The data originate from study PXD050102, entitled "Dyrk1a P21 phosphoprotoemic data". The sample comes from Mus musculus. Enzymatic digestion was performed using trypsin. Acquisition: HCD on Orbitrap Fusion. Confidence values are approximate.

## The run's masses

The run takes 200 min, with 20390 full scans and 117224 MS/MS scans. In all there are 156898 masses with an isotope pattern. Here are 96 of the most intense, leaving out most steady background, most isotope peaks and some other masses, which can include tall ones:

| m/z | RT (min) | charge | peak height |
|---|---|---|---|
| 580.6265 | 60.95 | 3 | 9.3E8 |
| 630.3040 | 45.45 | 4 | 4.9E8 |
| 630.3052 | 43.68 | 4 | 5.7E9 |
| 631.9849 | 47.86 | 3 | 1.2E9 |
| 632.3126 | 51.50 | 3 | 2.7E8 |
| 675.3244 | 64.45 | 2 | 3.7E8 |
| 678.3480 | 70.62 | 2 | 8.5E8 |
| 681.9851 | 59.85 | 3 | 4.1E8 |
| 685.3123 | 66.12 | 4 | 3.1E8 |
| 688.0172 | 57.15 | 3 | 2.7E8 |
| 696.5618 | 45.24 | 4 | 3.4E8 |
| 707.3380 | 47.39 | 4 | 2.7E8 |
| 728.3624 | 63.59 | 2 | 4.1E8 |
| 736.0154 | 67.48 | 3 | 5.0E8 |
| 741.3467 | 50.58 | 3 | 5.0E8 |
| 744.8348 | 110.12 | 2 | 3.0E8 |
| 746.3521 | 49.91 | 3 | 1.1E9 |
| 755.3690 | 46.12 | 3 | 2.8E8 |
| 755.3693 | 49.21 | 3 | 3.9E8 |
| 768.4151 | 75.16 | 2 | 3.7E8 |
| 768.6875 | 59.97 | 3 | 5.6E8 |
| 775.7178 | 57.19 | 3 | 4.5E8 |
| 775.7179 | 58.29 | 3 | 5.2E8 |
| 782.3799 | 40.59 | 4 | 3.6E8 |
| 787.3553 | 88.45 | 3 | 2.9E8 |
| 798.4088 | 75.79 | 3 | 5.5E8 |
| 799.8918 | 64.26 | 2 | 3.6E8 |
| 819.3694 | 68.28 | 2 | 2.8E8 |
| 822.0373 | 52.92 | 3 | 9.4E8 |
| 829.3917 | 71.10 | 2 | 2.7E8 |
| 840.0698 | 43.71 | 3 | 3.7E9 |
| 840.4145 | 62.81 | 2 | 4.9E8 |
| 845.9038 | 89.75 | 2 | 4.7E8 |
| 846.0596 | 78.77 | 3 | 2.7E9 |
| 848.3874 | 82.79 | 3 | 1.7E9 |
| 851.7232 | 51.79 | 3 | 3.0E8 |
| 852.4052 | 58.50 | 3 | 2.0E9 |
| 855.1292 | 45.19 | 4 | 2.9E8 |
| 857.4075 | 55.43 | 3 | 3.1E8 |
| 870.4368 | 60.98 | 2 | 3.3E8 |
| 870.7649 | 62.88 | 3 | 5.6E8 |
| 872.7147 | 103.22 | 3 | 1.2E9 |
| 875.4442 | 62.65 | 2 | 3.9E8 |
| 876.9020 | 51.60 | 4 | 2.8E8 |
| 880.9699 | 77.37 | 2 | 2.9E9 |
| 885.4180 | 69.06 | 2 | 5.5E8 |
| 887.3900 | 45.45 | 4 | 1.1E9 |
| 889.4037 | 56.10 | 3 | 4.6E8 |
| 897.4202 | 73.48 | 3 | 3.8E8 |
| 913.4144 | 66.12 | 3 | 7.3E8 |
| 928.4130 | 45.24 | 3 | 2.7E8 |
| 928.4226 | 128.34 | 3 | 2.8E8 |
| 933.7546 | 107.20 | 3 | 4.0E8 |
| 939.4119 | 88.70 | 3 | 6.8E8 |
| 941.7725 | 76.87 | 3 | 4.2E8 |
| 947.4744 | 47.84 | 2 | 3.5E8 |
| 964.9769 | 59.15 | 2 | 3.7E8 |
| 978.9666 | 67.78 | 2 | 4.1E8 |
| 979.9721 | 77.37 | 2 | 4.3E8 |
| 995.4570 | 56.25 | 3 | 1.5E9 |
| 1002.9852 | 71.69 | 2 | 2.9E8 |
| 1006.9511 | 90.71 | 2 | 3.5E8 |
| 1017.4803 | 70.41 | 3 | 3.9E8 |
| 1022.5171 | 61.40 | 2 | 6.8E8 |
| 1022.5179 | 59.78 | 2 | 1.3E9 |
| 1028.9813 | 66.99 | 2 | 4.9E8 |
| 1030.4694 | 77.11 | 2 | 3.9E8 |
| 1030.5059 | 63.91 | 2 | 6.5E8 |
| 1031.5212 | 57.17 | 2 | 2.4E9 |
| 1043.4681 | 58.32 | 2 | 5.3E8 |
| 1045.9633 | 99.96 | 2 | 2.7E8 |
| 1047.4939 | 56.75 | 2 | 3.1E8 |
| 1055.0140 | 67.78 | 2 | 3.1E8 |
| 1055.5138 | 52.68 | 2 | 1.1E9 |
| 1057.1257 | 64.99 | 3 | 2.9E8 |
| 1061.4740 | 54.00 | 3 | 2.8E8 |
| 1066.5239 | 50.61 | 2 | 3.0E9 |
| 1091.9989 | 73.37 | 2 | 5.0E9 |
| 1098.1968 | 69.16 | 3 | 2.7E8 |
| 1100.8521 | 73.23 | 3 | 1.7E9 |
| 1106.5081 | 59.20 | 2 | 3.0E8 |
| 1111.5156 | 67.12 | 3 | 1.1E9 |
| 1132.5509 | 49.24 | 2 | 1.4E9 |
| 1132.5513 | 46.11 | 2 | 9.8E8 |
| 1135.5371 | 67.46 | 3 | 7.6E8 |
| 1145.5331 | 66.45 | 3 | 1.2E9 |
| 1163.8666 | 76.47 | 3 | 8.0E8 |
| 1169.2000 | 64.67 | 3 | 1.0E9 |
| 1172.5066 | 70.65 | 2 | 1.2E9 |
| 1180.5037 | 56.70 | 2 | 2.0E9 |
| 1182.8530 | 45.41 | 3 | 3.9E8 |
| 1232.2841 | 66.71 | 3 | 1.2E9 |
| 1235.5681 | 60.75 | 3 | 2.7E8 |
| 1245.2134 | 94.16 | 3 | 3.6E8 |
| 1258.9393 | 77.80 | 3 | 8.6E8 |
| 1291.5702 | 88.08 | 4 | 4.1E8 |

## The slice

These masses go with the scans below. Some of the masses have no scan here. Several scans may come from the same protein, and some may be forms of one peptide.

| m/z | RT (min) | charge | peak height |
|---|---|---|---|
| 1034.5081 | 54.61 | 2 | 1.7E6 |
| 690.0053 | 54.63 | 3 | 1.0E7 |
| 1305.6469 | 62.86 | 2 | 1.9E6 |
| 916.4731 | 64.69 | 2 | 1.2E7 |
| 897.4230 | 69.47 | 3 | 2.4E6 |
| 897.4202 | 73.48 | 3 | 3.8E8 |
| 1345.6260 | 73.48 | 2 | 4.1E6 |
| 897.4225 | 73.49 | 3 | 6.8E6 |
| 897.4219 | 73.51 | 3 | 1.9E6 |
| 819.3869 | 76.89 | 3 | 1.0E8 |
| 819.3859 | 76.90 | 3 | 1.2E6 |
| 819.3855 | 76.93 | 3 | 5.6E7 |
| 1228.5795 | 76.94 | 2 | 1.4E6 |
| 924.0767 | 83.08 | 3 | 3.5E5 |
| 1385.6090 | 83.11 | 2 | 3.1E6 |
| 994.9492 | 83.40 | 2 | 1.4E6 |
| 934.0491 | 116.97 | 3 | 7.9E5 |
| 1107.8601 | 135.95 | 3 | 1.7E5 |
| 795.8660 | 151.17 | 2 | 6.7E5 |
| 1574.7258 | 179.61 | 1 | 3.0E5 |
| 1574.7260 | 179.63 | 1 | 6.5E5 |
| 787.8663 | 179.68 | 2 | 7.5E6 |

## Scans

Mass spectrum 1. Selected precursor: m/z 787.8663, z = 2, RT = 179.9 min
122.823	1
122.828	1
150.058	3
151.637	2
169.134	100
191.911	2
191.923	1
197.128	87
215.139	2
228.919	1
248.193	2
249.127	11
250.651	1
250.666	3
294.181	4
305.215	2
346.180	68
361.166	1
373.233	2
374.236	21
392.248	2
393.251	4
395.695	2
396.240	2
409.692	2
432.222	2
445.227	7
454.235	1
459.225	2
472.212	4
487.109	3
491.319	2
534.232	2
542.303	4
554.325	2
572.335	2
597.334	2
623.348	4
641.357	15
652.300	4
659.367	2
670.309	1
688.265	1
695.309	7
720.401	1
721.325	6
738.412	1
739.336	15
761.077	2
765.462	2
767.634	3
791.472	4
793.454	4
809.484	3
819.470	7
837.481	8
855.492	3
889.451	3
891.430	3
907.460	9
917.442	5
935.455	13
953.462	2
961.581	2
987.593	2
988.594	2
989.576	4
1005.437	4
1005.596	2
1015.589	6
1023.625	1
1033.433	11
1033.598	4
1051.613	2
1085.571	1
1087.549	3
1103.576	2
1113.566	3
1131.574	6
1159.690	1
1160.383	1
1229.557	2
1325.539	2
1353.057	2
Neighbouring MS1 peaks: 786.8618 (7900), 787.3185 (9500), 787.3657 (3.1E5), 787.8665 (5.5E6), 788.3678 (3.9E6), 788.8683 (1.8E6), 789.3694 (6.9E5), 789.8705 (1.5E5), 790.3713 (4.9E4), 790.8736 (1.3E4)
Identified fragments: y(1) +M = 150.058, y(2) +V = 249.127, y(3) +P = 346.180, y(5) +PV = 542.303, y(7) +PV = 738.412, b(1) +(tmtpro)-S(ph) = 472.212, b(3) +PT = 670.309, b(6) +S(ph)PV = 1033.433, b(8) +PV = 1229.557, b(3)-H3PO4 = 572.335, b(3)-H2O = 652.300, b(4)-H3PO4 = 739.336, b(6)-H3PO4 = 935.455, b(8)-H3PO4 = 1131.574, a(6) = 1005.437, PVP internal = 294.181, PVPV internal = 393.251, intact tag = 305.215
Proposed sequence: (tmtpro)-S(ph)PTS(ph)PVPVPVM [0.98]

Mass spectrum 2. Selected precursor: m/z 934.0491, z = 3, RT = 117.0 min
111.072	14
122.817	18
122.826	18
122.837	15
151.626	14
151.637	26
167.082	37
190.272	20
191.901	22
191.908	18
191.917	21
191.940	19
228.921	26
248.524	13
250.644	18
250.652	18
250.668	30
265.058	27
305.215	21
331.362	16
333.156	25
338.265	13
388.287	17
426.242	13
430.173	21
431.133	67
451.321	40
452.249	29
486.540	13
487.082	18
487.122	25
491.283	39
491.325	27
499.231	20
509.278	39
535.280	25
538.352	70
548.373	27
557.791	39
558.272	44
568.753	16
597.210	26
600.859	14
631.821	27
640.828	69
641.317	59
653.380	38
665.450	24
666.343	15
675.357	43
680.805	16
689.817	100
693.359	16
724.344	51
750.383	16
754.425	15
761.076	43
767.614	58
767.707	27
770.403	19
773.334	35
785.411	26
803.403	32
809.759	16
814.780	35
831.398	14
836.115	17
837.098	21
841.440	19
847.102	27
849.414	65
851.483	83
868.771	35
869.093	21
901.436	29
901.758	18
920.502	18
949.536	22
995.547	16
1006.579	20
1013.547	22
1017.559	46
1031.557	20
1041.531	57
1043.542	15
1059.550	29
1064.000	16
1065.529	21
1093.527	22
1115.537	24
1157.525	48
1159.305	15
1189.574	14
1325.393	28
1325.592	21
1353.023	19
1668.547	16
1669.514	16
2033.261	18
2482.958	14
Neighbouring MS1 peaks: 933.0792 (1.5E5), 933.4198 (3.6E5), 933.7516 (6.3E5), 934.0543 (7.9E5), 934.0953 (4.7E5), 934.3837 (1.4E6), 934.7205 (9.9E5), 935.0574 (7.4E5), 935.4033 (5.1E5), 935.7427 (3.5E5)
Identified fragments: y(1) +K(tmtpro) = 451.321, y(2) +S = 538.352, y(3) +D = 653.380, y(4) +T = 754.425, y(5) +P = 851.483, y(5)++ = 426.242, y(7) +PS(ph) = 1115.537, y(7)++ = 558.272, b(1) +(tmtpro)-M(ox) = 452.249, b(2) +G = 509.278, b(4) +PS = 693.359, b(8) = 1157.525, y(6)-H3PO4 = 920.502, y(7)-H3PO4 = 1017.559, y(9)-H3PO4++ = 641.317, y(11)-H3PO4++ = 773.334, b(4)-H2O = 675.357, b(6)-H3PO4 = 849.414, b(8)-H3PO4 = 1059.550, b(8)-CH4SO = 1093.527, intact tag = 305.215
Proposed sequence: (tmtpro)-M(ox)GPSSS(ph)PIPS(ph)PS(ph)PS(ph)PTDSK(tmtpro) [0.80]; alternatively (tmtpro)-M(ox)GPSS(ph)SPIPS(ph)PS(ph)PS(ph)PTDSK(tmtpro) [0.20]
The peaks do not settle the modification site.

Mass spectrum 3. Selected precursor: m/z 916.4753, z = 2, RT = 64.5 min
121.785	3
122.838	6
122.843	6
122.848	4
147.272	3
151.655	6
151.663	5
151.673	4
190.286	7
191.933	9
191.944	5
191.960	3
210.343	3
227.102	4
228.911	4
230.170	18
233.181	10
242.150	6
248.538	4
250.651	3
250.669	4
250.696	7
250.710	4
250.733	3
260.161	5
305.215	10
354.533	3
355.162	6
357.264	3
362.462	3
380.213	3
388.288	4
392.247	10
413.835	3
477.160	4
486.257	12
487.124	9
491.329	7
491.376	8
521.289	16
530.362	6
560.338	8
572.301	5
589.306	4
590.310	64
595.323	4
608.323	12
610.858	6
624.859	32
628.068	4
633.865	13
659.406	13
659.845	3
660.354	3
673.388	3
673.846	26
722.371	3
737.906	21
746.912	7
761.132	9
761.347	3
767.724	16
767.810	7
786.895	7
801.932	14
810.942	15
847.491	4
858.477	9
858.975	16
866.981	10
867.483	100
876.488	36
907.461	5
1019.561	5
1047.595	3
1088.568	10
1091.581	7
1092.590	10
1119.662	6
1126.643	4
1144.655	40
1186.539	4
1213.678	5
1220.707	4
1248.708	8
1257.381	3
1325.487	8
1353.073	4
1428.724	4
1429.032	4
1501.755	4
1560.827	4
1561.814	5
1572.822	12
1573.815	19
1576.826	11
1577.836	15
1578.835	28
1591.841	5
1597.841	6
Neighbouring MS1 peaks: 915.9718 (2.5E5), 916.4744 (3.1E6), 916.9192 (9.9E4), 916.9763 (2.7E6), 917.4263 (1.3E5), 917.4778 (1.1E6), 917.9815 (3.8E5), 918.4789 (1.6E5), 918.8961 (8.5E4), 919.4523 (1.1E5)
Identified fragments: y(2) +QL = 260.161, y(4) +PE = 486.257, y(6) +K(tmtpro)E = 1047.595, y(7) +P = 1144.655, b(1) +(tmtpro)-S = 392.247, b(2) +E = 521.289, b(6)++ = 673.846, b(7)++ +P = 722.371, b(8)++ +E = 786.895, y(2)-H2O = 242.150, y(7)-H2O = 1126.643, y(8)-H3PO4 = 1213.678, b(3)-H3PO4 = 590.310, b(5)-H3PO4 = 1119.662, b(5)-H3PO4++ = 560.338, b(6)-H3PO4 = 1248.708, b(6)-H3PO4++ = 624.859, b(7)-H3PO4++ = 673.388, b(8)-H3PO4++ = 737.906, b(9)-H3PO4++ = 801.932, parent-H3PO4++ = 867.483, parent-H2O++ = 907.461, EP internal = 227.102, PEQ internal = 355.162, PK(tmtpro) internal = 530.362, PK(tmtpro)E internal = 659.406, intact tag = 305.215
Proposed sequence: (tmtpro)-SES(ph)PK(tmtpro)EPEQL [0.99]

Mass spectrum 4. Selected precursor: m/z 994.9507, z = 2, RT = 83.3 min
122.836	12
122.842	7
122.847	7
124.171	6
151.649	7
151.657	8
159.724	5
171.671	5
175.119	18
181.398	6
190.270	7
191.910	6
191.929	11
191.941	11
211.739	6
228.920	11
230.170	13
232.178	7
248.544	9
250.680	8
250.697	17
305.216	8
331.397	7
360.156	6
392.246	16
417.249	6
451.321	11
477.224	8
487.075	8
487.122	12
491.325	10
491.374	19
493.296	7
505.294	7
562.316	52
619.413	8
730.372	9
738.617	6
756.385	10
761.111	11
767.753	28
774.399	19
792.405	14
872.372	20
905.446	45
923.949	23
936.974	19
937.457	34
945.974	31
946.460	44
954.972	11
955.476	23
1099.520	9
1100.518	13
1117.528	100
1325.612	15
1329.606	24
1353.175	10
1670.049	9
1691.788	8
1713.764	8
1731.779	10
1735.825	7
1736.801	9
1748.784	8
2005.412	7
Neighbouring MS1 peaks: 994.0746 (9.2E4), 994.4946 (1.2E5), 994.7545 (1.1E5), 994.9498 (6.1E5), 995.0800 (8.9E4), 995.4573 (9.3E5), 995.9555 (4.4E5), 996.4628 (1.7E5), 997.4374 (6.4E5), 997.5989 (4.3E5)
Identified fragments: y(1) +R = 175.119, y(3) +LE = 417.249, y(7) = 905.446, y(9) +PD = 1117.528, y(11) +PD = 1329.606, b(1) +(tmtpro)-S = 392.246, b(2) +T = 493.296, b(5) +S(ph)PD = 872.372, y(9)-H2O = 1099.520, b(3)-H3PO4 = 562.316, b(5)-H3PO4 = 774.399, intact tag = 305.216
Proposed sequence: (tmtpro)-STS(ph)PDPDWSSQLER [0.99]

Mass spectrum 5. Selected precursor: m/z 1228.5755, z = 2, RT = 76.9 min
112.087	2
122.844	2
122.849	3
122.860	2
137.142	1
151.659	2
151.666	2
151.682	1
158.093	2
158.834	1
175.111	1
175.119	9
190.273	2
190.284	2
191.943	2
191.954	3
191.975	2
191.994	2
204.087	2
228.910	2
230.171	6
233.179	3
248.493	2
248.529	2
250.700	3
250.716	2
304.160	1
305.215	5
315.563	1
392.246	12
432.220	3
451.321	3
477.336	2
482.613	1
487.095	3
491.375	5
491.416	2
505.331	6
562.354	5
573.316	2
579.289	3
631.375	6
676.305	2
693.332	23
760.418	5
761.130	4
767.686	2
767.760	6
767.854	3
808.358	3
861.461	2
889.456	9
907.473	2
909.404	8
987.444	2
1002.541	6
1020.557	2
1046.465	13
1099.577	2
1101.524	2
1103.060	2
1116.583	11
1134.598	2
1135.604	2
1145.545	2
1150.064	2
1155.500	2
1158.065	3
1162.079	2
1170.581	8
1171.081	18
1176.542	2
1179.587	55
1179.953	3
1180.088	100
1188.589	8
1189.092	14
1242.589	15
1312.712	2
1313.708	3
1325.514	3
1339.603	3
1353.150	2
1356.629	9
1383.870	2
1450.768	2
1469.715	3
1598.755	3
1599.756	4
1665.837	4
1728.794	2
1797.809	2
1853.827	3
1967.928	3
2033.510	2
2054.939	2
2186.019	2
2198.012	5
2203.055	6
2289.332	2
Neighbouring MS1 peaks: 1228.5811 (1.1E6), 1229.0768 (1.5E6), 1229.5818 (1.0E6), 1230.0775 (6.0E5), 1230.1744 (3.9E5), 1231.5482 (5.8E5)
Identified fragments: y(1) +R = 175.119, y(2) +E = 304.160, y(3) +Q = 432.220, y(4) +F = 579.289, y(5) +N = 693.332, y(6) +D = 808.358, y(7) +T = 909.404, y(8) +H = 1046.465, y(10) +PV = 1242.589, y(11) +N = 1356.629, y(12) +I = 1469.715, y(13) +E = 1598.755, b(1) +(tmtpro)-S = 392.246, b(2) +L = 505.331, b(3) +G = 562.354, b(6) +S(ph)EE = 987.444, y(1)-NH3 = 158.093, y(5)-NH3 = 676.305, y(11)-NH3 = 1339.603, y(16)-H3PO4 = 1853.827, b(4)-H3PO4 = 631.375, b(5)-H3PO4 = 760.418, b(6)-H3PO4 = 889.456, b(7)-H3PO4 = 1002.541, b(8)-H3PO4 = 1116.583, b(10)-H3PO4 = 1312.712, b(13)-H3PO4 = 1665.837, a(2) = 477.336, parent-H3PO4++ = 1179.587, Imm-R-NH3 = 112.087, intact tag = 305.215, parent-H3PO4++ 13C = 1180.088, b(10)-H3PO4 13C = 1313.708, y(13) 13C = 1599.756
Proposed sequence: (tmtpro)-SLGS(ph)EEINPVHTDNFQER [0.99]

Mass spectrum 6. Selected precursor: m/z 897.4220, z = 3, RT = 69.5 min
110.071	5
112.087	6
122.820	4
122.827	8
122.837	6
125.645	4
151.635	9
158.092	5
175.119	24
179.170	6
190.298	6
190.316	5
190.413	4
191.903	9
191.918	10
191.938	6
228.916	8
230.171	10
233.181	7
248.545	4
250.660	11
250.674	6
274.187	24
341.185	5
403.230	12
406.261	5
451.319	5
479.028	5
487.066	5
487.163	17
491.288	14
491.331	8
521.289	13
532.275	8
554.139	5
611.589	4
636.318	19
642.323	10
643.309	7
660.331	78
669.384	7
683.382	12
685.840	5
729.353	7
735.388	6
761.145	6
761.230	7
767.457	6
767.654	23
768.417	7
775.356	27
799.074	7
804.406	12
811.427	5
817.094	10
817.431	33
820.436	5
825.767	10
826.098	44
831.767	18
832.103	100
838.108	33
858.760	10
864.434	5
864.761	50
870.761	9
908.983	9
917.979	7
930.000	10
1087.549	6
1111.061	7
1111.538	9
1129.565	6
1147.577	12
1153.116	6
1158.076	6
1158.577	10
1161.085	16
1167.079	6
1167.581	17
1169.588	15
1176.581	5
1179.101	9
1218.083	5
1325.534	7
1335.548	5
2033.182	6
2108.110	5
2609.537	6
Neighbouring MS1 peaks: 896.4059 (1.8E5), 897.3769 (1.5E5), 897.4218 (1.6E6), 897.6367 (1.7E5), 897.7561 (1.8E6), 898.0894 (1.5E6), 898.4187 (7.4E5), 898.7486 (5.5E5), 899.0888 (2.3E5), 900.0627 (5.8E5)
Identified fragments: y(1) +R = 175.119, y(2) +V = 274.187, y(3) +E = 403.230, y(4) +E = 532.275, y(5) +Q = 660.331, y(6) +D = 775.356, b(1) +(tmtpro)-T = 406.261, b(2) +D = 521.289, b(3) +D = 636.318, b(4) +V = 735.388, y(1)-NH3 = 158.092, y(5)-H2O = 642.323, y(5)-NH3 = 643.309, b(5)-H3PO4 = 804.406, b(7)-H3PO4++ = 683.382, parent-H3PO4+++ = 864.761, S(ph)EK(tmtpro) internal = 729.353, Imm-R-NH3 = 112.087
Proposed sequence: (tmtpro)-TDDVS(ph)EK(tmtpro)TS(ph)LADQEEVR [0.70]; alternatively (tmtpro)-TDDVS(ph)EK(tmtpro)T(ph)SLADQEEVR [0.25]
The peaks do not settle the modification site.

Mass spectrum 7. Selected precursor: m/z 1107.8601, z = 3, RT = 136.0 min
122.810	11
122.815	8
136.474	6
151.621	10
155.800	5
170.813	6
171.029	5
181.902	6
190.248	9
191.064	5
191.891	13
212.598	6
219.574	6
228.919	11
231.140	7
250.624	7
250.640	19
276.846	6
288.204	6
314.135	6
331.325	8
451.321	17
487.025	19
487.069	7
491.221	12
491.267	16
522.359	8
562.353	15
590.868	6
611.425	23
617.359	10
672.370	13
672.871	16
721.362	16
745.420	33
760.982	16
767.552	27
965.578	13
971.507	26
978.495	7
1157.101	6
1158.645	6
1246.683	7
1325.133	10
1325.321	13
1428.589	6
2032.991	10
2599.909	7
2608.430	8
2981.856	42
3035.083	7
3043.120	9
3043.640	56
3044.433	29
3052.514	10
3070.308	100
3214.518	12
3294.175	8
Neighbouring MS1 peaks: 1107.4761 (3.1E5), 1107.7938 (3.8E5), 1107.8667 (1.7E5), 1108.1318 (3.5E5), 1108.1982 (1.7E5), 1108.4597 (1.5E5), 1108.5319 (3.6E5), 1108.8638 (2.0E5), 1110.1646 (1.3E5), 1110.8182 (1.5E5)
Identified fragments: y(2) +LR = 288.204, y(5) +PLL = 611.425, y(8) +PQE = 965.578, y(12)++ = 721.362, b(4) = 617.359, b(5) +Q = 745.420, b(7) +PE = 971.507, y(11)-H3PO4 = 1246.683, y(12)-H3PO4++ = 672.370, y(12)-H3PO4++ 13C = 672.871
Proposed sequence: (tmtpro)-GPSAQPEPDTGVTAST(ph)PPDS(ph)PQEPLLLR [0.40]; alternatively (tmtpro)-GPSAQPEPDT(ph)GVTASTPPDS(ph)PQEPLLLR [0.25]; alternatively (tmtpro)-GPSAQPEPDTGVTAS(ph)TPPDS(ph)PQEPLLLR [0.15]; alternatively (tmtpro)-GPSAQPEPDTGVT(ph)ASTPPDS(ph)PQEPLLLR [0.10]
The peaks do not settle the modification site.

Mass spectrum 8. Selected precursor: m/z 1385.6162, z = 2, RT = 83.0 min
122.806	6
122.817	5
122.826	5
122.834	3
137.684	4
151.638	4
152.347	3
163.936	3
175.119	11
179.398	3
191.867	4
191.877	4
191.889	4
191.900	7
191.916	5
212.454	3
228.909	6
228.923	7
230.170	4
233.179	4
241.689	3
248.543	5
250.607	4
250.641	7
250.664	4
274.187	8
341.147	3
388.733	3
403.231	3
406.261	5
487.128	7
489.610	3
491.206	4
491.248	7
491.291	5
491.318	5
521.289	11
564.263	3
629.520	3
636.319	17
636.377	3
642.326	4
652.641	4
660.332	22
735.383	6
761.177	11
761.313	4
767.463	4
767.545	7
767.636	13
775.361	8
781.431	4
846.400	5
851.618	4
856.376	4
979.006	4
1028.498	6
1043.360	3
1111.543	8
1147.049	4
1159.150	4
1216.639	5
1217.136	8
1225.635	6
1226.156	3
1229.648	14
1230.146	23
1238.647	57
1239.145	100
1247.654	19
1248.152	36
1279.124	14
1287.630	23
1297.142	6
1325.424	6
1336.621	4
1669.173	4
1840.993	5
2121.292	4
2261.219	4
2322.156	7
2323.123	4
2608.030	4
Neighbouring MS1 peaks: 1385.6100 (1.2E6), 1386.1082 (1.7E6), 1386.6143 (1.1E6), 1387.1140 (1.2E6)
Identified fragments: y(1) +R = 175.119, y(2) +V = 274.187, y(3) +E = 403.231, y(5) +QE = 660.332, y(6) +D = 775.361, y(7) +A = 846.400, b(1) +(tmtpro)-T = 406.261, b(2) +D = 521.289, b(3) +D = 636.319, b(4) +V = 735.383, y(5)-H2O = 642.326, y(9)-H3PO4 = 1028.498, parent-H3PO4++ = 1336.621
Proposed sequence: (tmtpro)-TDDVS(ph)EK(tmtpro)T(ph)S(ph)LADQEEVR [0.98]

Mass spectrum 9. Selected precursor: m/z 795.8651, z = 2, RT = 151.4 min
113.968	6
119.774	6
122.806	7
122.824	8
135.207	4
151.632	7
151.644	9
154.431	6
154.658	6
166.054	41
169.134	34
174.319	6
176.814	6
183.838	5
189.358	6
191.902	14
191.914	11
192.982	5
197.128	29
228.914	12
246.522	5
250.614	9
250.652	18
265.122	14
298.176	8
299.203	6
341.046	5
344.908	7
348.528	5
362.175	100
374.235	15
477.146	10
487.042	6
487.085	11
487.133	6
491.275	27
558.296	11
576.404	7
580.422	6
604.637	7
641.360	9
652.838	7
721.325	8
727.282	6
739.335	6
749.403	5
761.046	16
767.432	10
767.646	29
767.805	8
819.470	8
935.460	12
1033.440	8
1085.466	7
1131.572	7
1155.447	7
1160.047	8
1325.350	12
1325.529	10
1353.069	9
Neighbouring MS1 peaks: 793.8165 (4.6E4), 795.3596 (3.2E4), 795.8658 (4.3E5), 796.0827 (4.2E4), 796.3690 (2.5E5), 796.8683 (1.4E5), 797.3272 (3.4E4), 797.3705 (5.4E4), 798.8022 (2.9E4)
Against scan 1, the neutral mass is about 16.00 Da heavier. Recurring here: scan 1's b(6). Moved by the same mass: scan 1's y(1) to 166.054, y(2) to 265.122, y(3) to 362.175, y(5) to 558.296.
Identified fragments: y(1) +M(ox) = 166.054, y(2) +V = 265.122, y(3) +P = 362.175, y(5) +PV = 558.296, b(6) = 1033.440, y(3)-CH4SO = 298.176, b(4)-H3PO4 = 739.335, b(6)-H3PO4 = 935.460, b(8)-H3PO4 = 1131.572
Proposed sequence: (tmtpro)-S(ph)PTS(ph)PVPVPVM(ox) [0.85]; alternatively (tmtpro)-S(ph)PT(ph)SPVPVPVM(ox) [0.10]; alternatively (tmtpro)-SPT(ph)S(ph)PVPVPVM(ox) [0.05]
The peaks do not settle the modification site.

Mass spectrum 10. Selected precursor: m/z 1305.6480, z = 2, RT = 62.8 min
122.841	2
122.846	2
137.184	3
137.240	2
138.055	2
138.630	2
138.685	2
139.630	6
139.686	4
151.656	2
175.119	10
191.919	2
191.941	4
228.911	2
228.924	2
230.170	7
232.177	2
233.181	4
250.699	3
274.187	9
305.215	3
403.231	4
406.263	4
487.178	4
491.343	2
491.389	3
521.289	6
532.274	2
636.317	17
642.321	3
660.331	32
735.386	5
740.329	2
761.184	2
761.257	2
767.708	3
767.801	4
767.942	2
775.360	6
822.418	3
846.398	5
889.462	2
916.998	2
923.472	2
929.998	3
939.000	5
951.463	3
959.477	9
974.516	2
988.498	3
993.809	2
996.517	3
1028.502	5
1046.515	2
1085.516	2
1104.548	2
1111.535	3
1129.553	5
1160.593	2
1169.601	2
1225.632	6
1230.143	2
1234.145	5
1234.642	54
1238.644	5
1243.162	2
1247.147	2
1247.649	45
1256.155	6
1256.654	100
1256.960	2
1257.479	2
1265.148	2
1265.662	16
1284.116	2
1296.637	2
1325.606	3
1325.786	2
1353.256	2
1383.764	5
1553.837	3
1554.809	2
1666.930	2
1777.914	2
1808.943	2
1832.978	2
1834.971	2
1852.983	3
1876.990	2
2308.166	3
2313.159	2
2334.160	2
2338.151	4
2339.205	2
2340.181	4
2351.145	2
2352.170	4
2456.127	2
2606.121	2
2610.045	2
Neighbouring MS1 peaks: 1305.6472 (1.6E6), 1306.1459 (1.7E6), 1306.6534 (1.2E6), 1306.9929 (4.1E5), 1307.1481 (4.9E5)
Relative to scan 8, this peptide measures about 159.94 Da lighter. The peaks in common include that scan's b(3), b(4), y(1), y(2), y(3), y(5), y(6) and y(7).
Identified fragments: y(1) +R = 175.119, y(2) +V = 274.187, y(3) +E = 403.231, y(4) +E = 532.274, y(5) +Q = 660.331, y(6) +D = 775.360, y(7) +A = 846.398, y(8) +L = 959.477, b(1) +(tmtpro)-T = 406.263, b(2) +D = 521.289, b(3) +D = 636.317, b(4) +V = 735.386, b(5) +S = 822.418, b(6) +E = 951.463, b(7) +K(tmtpro) = 1383.764, y(5)-H2O = 642.321, y(9)-H3PO4 = 1028.502, y(10)-H3PO4 = 1129.553, y(13)-H3PO4 = 1777.914, y(13)-H3PO4++ = 889.462, y(14)-H3PO4 = 1876.990, y(14)-H3PO4++ = 939.000, y(15)-H3PO4++ = 996.517, b(9)-H3PO4 = 1553.837, b(10)-H3PO4 = 1666.930, b(12)-H3PO4 = 1852.983, b(16)-H3PO4++ = 1169.601, parent-H3PO4++ = 1256.654, parent-H2O++ = 1296.637, intact tag = 305.215
Proposed sequence: (tmtpro)-TDDVSEK(tmtpro)TS(ph)LADQEEVR [0.60]; alternatively (tmtpro)-TDDVSEK(tmtpro)T(ph)SLADQEEVR [0.40]
The peaks do not settle the modification site.

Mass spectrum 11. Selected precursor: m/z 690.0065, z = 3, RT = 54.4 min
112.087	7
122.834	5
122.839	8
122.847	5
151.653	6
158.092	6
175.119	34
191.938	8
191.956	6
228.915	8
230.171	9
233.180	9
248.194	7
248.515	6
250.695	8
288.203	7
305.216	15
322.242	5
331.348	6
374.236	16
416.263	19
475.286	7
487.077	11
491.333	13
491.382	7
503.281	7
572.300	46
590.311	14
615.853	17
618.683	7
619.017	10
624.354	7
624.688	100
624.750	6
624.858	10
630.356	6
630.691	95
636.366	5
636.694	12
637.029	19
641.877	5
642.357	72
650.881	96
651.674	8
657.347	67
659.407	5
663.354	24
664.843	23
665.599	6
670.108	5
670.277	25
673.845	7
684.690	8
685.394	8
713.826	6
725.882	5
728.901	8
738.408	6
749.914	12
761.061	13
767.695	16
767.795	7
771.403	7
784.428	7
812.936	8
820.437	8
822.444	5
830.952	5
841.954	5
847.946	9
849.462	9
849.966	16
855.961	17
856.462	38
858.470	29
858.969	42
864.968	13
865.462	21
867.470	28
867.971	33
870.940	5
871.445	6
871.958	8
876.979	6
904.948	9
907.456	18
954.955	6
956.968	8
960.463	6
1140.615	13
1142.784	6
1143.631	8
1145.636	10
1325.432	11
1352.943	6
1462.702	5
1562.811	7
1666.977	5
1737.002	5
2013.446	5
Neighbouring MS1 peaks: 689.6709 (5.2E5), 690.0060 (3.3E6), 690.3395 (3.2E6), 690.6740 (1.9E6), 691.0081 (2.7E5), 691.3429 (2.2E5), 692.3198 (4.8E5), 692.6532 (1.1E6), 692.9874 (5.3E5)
Identified fragments: y(1) +R = 175.119, y(2) +L = 288.203, y(3) +Q = 416.263, y(5) +PE = 642.357, y(6) +E = 771.403, y(8)++ +PK(tmtpro) = 650.881, b(6)++ = 713.826, y(1)-NH3 = 158.092, y(8)-H2O++ = 641.877, y(9)-H3PO4++ = 685.394, y(10)-H3PO4++ = 749.914, b(2)-H3PO4 = 503.281, b(3)-H3PO4 = 670.277, b(6)-H3PO4++ = 664.843, parent-H3PO4+++ = 657.347, PK(tmtpro)E internal = 659.407, Imm-R-NH3 = 112.087, intact tag = 305.216
Proposed sequence: (tmtpro)-S(ph)ES(ph)PK(tmtpro)EPEQLR [0.99]

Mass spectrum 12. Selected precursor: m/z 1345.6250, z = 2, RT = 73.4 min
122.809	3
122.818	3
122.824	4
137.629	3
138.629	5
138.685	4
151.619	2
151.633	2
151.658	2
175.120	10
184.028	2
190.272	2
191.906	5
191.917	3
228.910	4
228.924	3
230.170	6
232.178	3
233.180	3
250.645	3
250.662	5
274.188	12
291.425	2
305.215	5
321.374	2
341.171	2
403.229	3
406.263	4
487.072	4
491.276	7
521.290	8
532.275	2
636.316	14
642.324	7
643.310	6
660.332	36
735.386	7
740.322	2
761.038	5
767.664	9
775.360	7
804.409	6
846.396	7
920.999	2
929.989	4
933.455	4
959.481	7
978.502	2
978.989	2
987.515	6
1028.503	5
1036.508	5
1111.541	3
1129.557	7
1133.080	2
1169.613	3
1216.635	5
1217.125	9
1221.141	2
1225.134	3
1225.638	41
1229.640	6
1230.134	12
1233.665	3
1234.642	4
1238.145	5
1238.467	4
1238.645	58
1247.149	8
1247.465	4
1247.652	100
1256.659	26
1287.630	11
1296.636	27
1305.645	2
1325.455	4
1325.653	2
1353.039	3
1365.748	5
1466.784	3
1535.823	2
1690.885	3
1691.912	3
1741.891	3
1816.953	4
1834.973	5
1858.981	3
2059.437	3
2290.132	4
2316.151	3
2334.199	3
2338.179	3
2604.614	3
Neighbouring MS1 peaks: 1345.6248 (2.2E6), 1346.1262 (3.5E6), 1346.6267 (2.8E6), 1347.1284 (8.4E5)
Compared with scan 8, this peptide measures about 79.98 Da lighter. Recurring here: that scan's b(3), b(4), y(1), y(2), y(3), y(5), y(6) and y(7).
Identified fragments: y(1) +R = 175.120, y(2) +V = 274.188, y(3) +E = 403.229, y(4) +E = 532.275, y(5) +Q = 660.332, y(6) +D = 775.360, y(7) +A = 846.396, y(8) +L = 959.481, b(1) +(tmtpro)-T = 406.263, b(2) +D = 521.290, b(3) +D = 636.316, b(4) +V = 735.386, y(5)-H2O = 642.324, y(5)-NH3 = 643.310, y(9)-H3PO4 = 1028.503, y(10)-H3PO4 = 1129.557, y(12)-H3PO4 = 1690.885, y(14)-H3PO4++ = 978.989, y(15)-H3PO4++ = 1036.508, b(5)-H3PO4 = 804.409, b(6)-H3PO4 = 933.455, b(7)-H3PO4 = 1365.748, parent-H3PO4++ = 1296.636, intact tag = 305.215
Proposed sequence: (tmtpro)-TDDVS(ph)EK(tmtpro)TS(ph)LADQEEVR [0.98]

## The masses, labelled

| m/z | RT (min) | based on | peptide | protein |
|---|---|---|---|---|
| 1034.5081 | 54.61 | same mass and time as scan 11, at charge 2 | (tmtpro)-S(ph)ES(ph)PK(tmtpro)EPEQLR | Hnrnpa1 |
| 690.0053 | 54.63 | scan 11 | (tmtpro)-S(ph)ES(ph)PK(tmtpro)EPEQLR | Hnrnpa1 |
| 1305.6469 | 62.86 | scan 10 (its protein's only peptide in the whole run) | (tmtpro)-TDDVSEK(tmtpro)TS(ph)LADQEEVR (site uncertain) | Atp8a1 (rests on one peptide) |
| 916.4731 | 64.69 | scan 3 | (tmtpro)-SES(ph)PK(tmtpro)EPEQL | Hnrnpa1 |
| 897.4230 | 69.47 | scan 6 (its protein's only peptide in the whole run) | (tmtpro)-TDDVS(ph)EK(tmtpro)TS(ph)LADQEEVR (site uncertain) | Atp8a1 (rests on one peptide) |
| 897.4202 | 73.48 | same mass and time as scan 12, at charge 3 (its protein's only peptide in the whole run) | (tmtpro)-TDDVS(ph)EK(tmtpro)TS(ph)LADQEEVR | Atp8a1 (rests on one peptide) |
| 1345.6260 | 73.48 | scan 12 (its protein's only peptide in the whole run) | (tmtpro)-TDDVS(ph)EK(tmtpro)TS(ph)LADQEEVR | Atp8a1 (rests on one peptide) |
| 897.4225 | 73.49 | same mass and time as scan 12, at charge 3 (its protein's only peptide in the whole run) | (tmtpro)-TDDVS(ph)EK(tmtpro)TS(ph)LADQEEVR | Atp8a1 (rests on one peptide) |
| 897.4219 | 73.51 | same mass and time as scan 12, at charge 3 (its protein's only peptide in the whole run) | (tmtpro)-TDDVS(ph)EK(tmtpro)TS(ph)LADQEEVR | Atp8a1 (rests on one peptide) |
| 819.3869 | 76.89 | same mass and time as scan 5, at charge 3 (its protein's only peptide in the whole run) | (tmtpro)-SLGS(ph)EEINPVHTDNFQER | Cx3cl1 (rests on one peptide) |
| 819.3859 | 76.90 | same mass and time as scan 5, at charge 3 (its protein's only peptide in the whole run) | (tmtpro)-SLGS(ph)EEINPVHTDNFQER | Cx3cl1 (rests on one peptide) |
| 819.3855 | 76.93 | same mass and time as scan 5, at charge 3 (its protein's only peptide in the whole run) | (tmtpro)-SLGS(ph)EEINPVHTDNFQER | Cx3cl1 (rests on one peptide) |
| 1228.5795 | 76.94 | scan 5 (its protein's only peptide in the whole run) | (tmtpro)-SLGS(ph)EEINPVHTDNFQER | Cx3cl1 (rests on one peptide) |
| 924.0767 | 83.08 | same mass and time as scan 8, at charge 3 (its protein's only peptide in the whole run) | (tmtpro)-TDDVS(ph)EK(tmtpro)T(ph)S(ph)LADQEEVR | Atp8a1 (rests on one peptide) |
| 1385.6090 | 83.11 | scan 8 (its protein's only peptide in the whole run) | (tmtpro)-TDDVS(ph)EK(tmtpro)T(ph)S(ph)LADQEEVR | Atp8a1 (rests on one peptide) |
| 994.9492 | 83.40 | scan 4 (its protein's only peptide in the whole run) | (tmtpro)-STS(ph)PDPDWSSQLER | Synpo2 (rests on one peptide) |
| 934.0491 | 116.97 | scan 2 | (tmtpro)-M(ox)GPSSS(ph)PIPS(ph)PS(ph)PS(ph)PTDSK(tmtpro) (site uncertain) | Prkcg |
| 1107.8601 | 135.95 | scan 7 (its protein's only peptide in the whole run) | (tmtpro)-GPSAQPEPDTGVTAST(ph)PPDS(ph)PQEPLLLR (site uncertain) | Tmub1 (rests on one peptide) |
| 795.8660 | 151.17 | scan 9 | (tmtpro)-S(ph)PTS(ph)PVPVPVM(ox) (site uncertain) | Prkcg |
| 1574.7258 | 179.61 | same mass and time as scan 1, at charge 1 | (tmtpro)-S(ph)PTS(ph)PVPVPVM | Prkcg |
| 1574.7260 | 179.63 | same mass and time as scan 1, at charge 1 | (tmtpro)-S(ph)PTS(ph)PVPVPVM | Prkcg |
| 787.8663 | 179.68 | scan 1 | (tmtpro)-S(ph)PTS(ph)PVPVPVM | Prkcg |

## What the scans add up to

- Scans 1, 2 and 9: 2 peptides of Protein kinase C gamma type (Prkcg, P63318). These scans cover residues 317-335 and 687-697 of its 697 residues.
- Scans 3 and 11: 2 peptides of Heterogeneous nuclear ribonucleoprotein A1 (Hnrnpa1, P49312). These scans cover residues 4-14 of its 320 residues.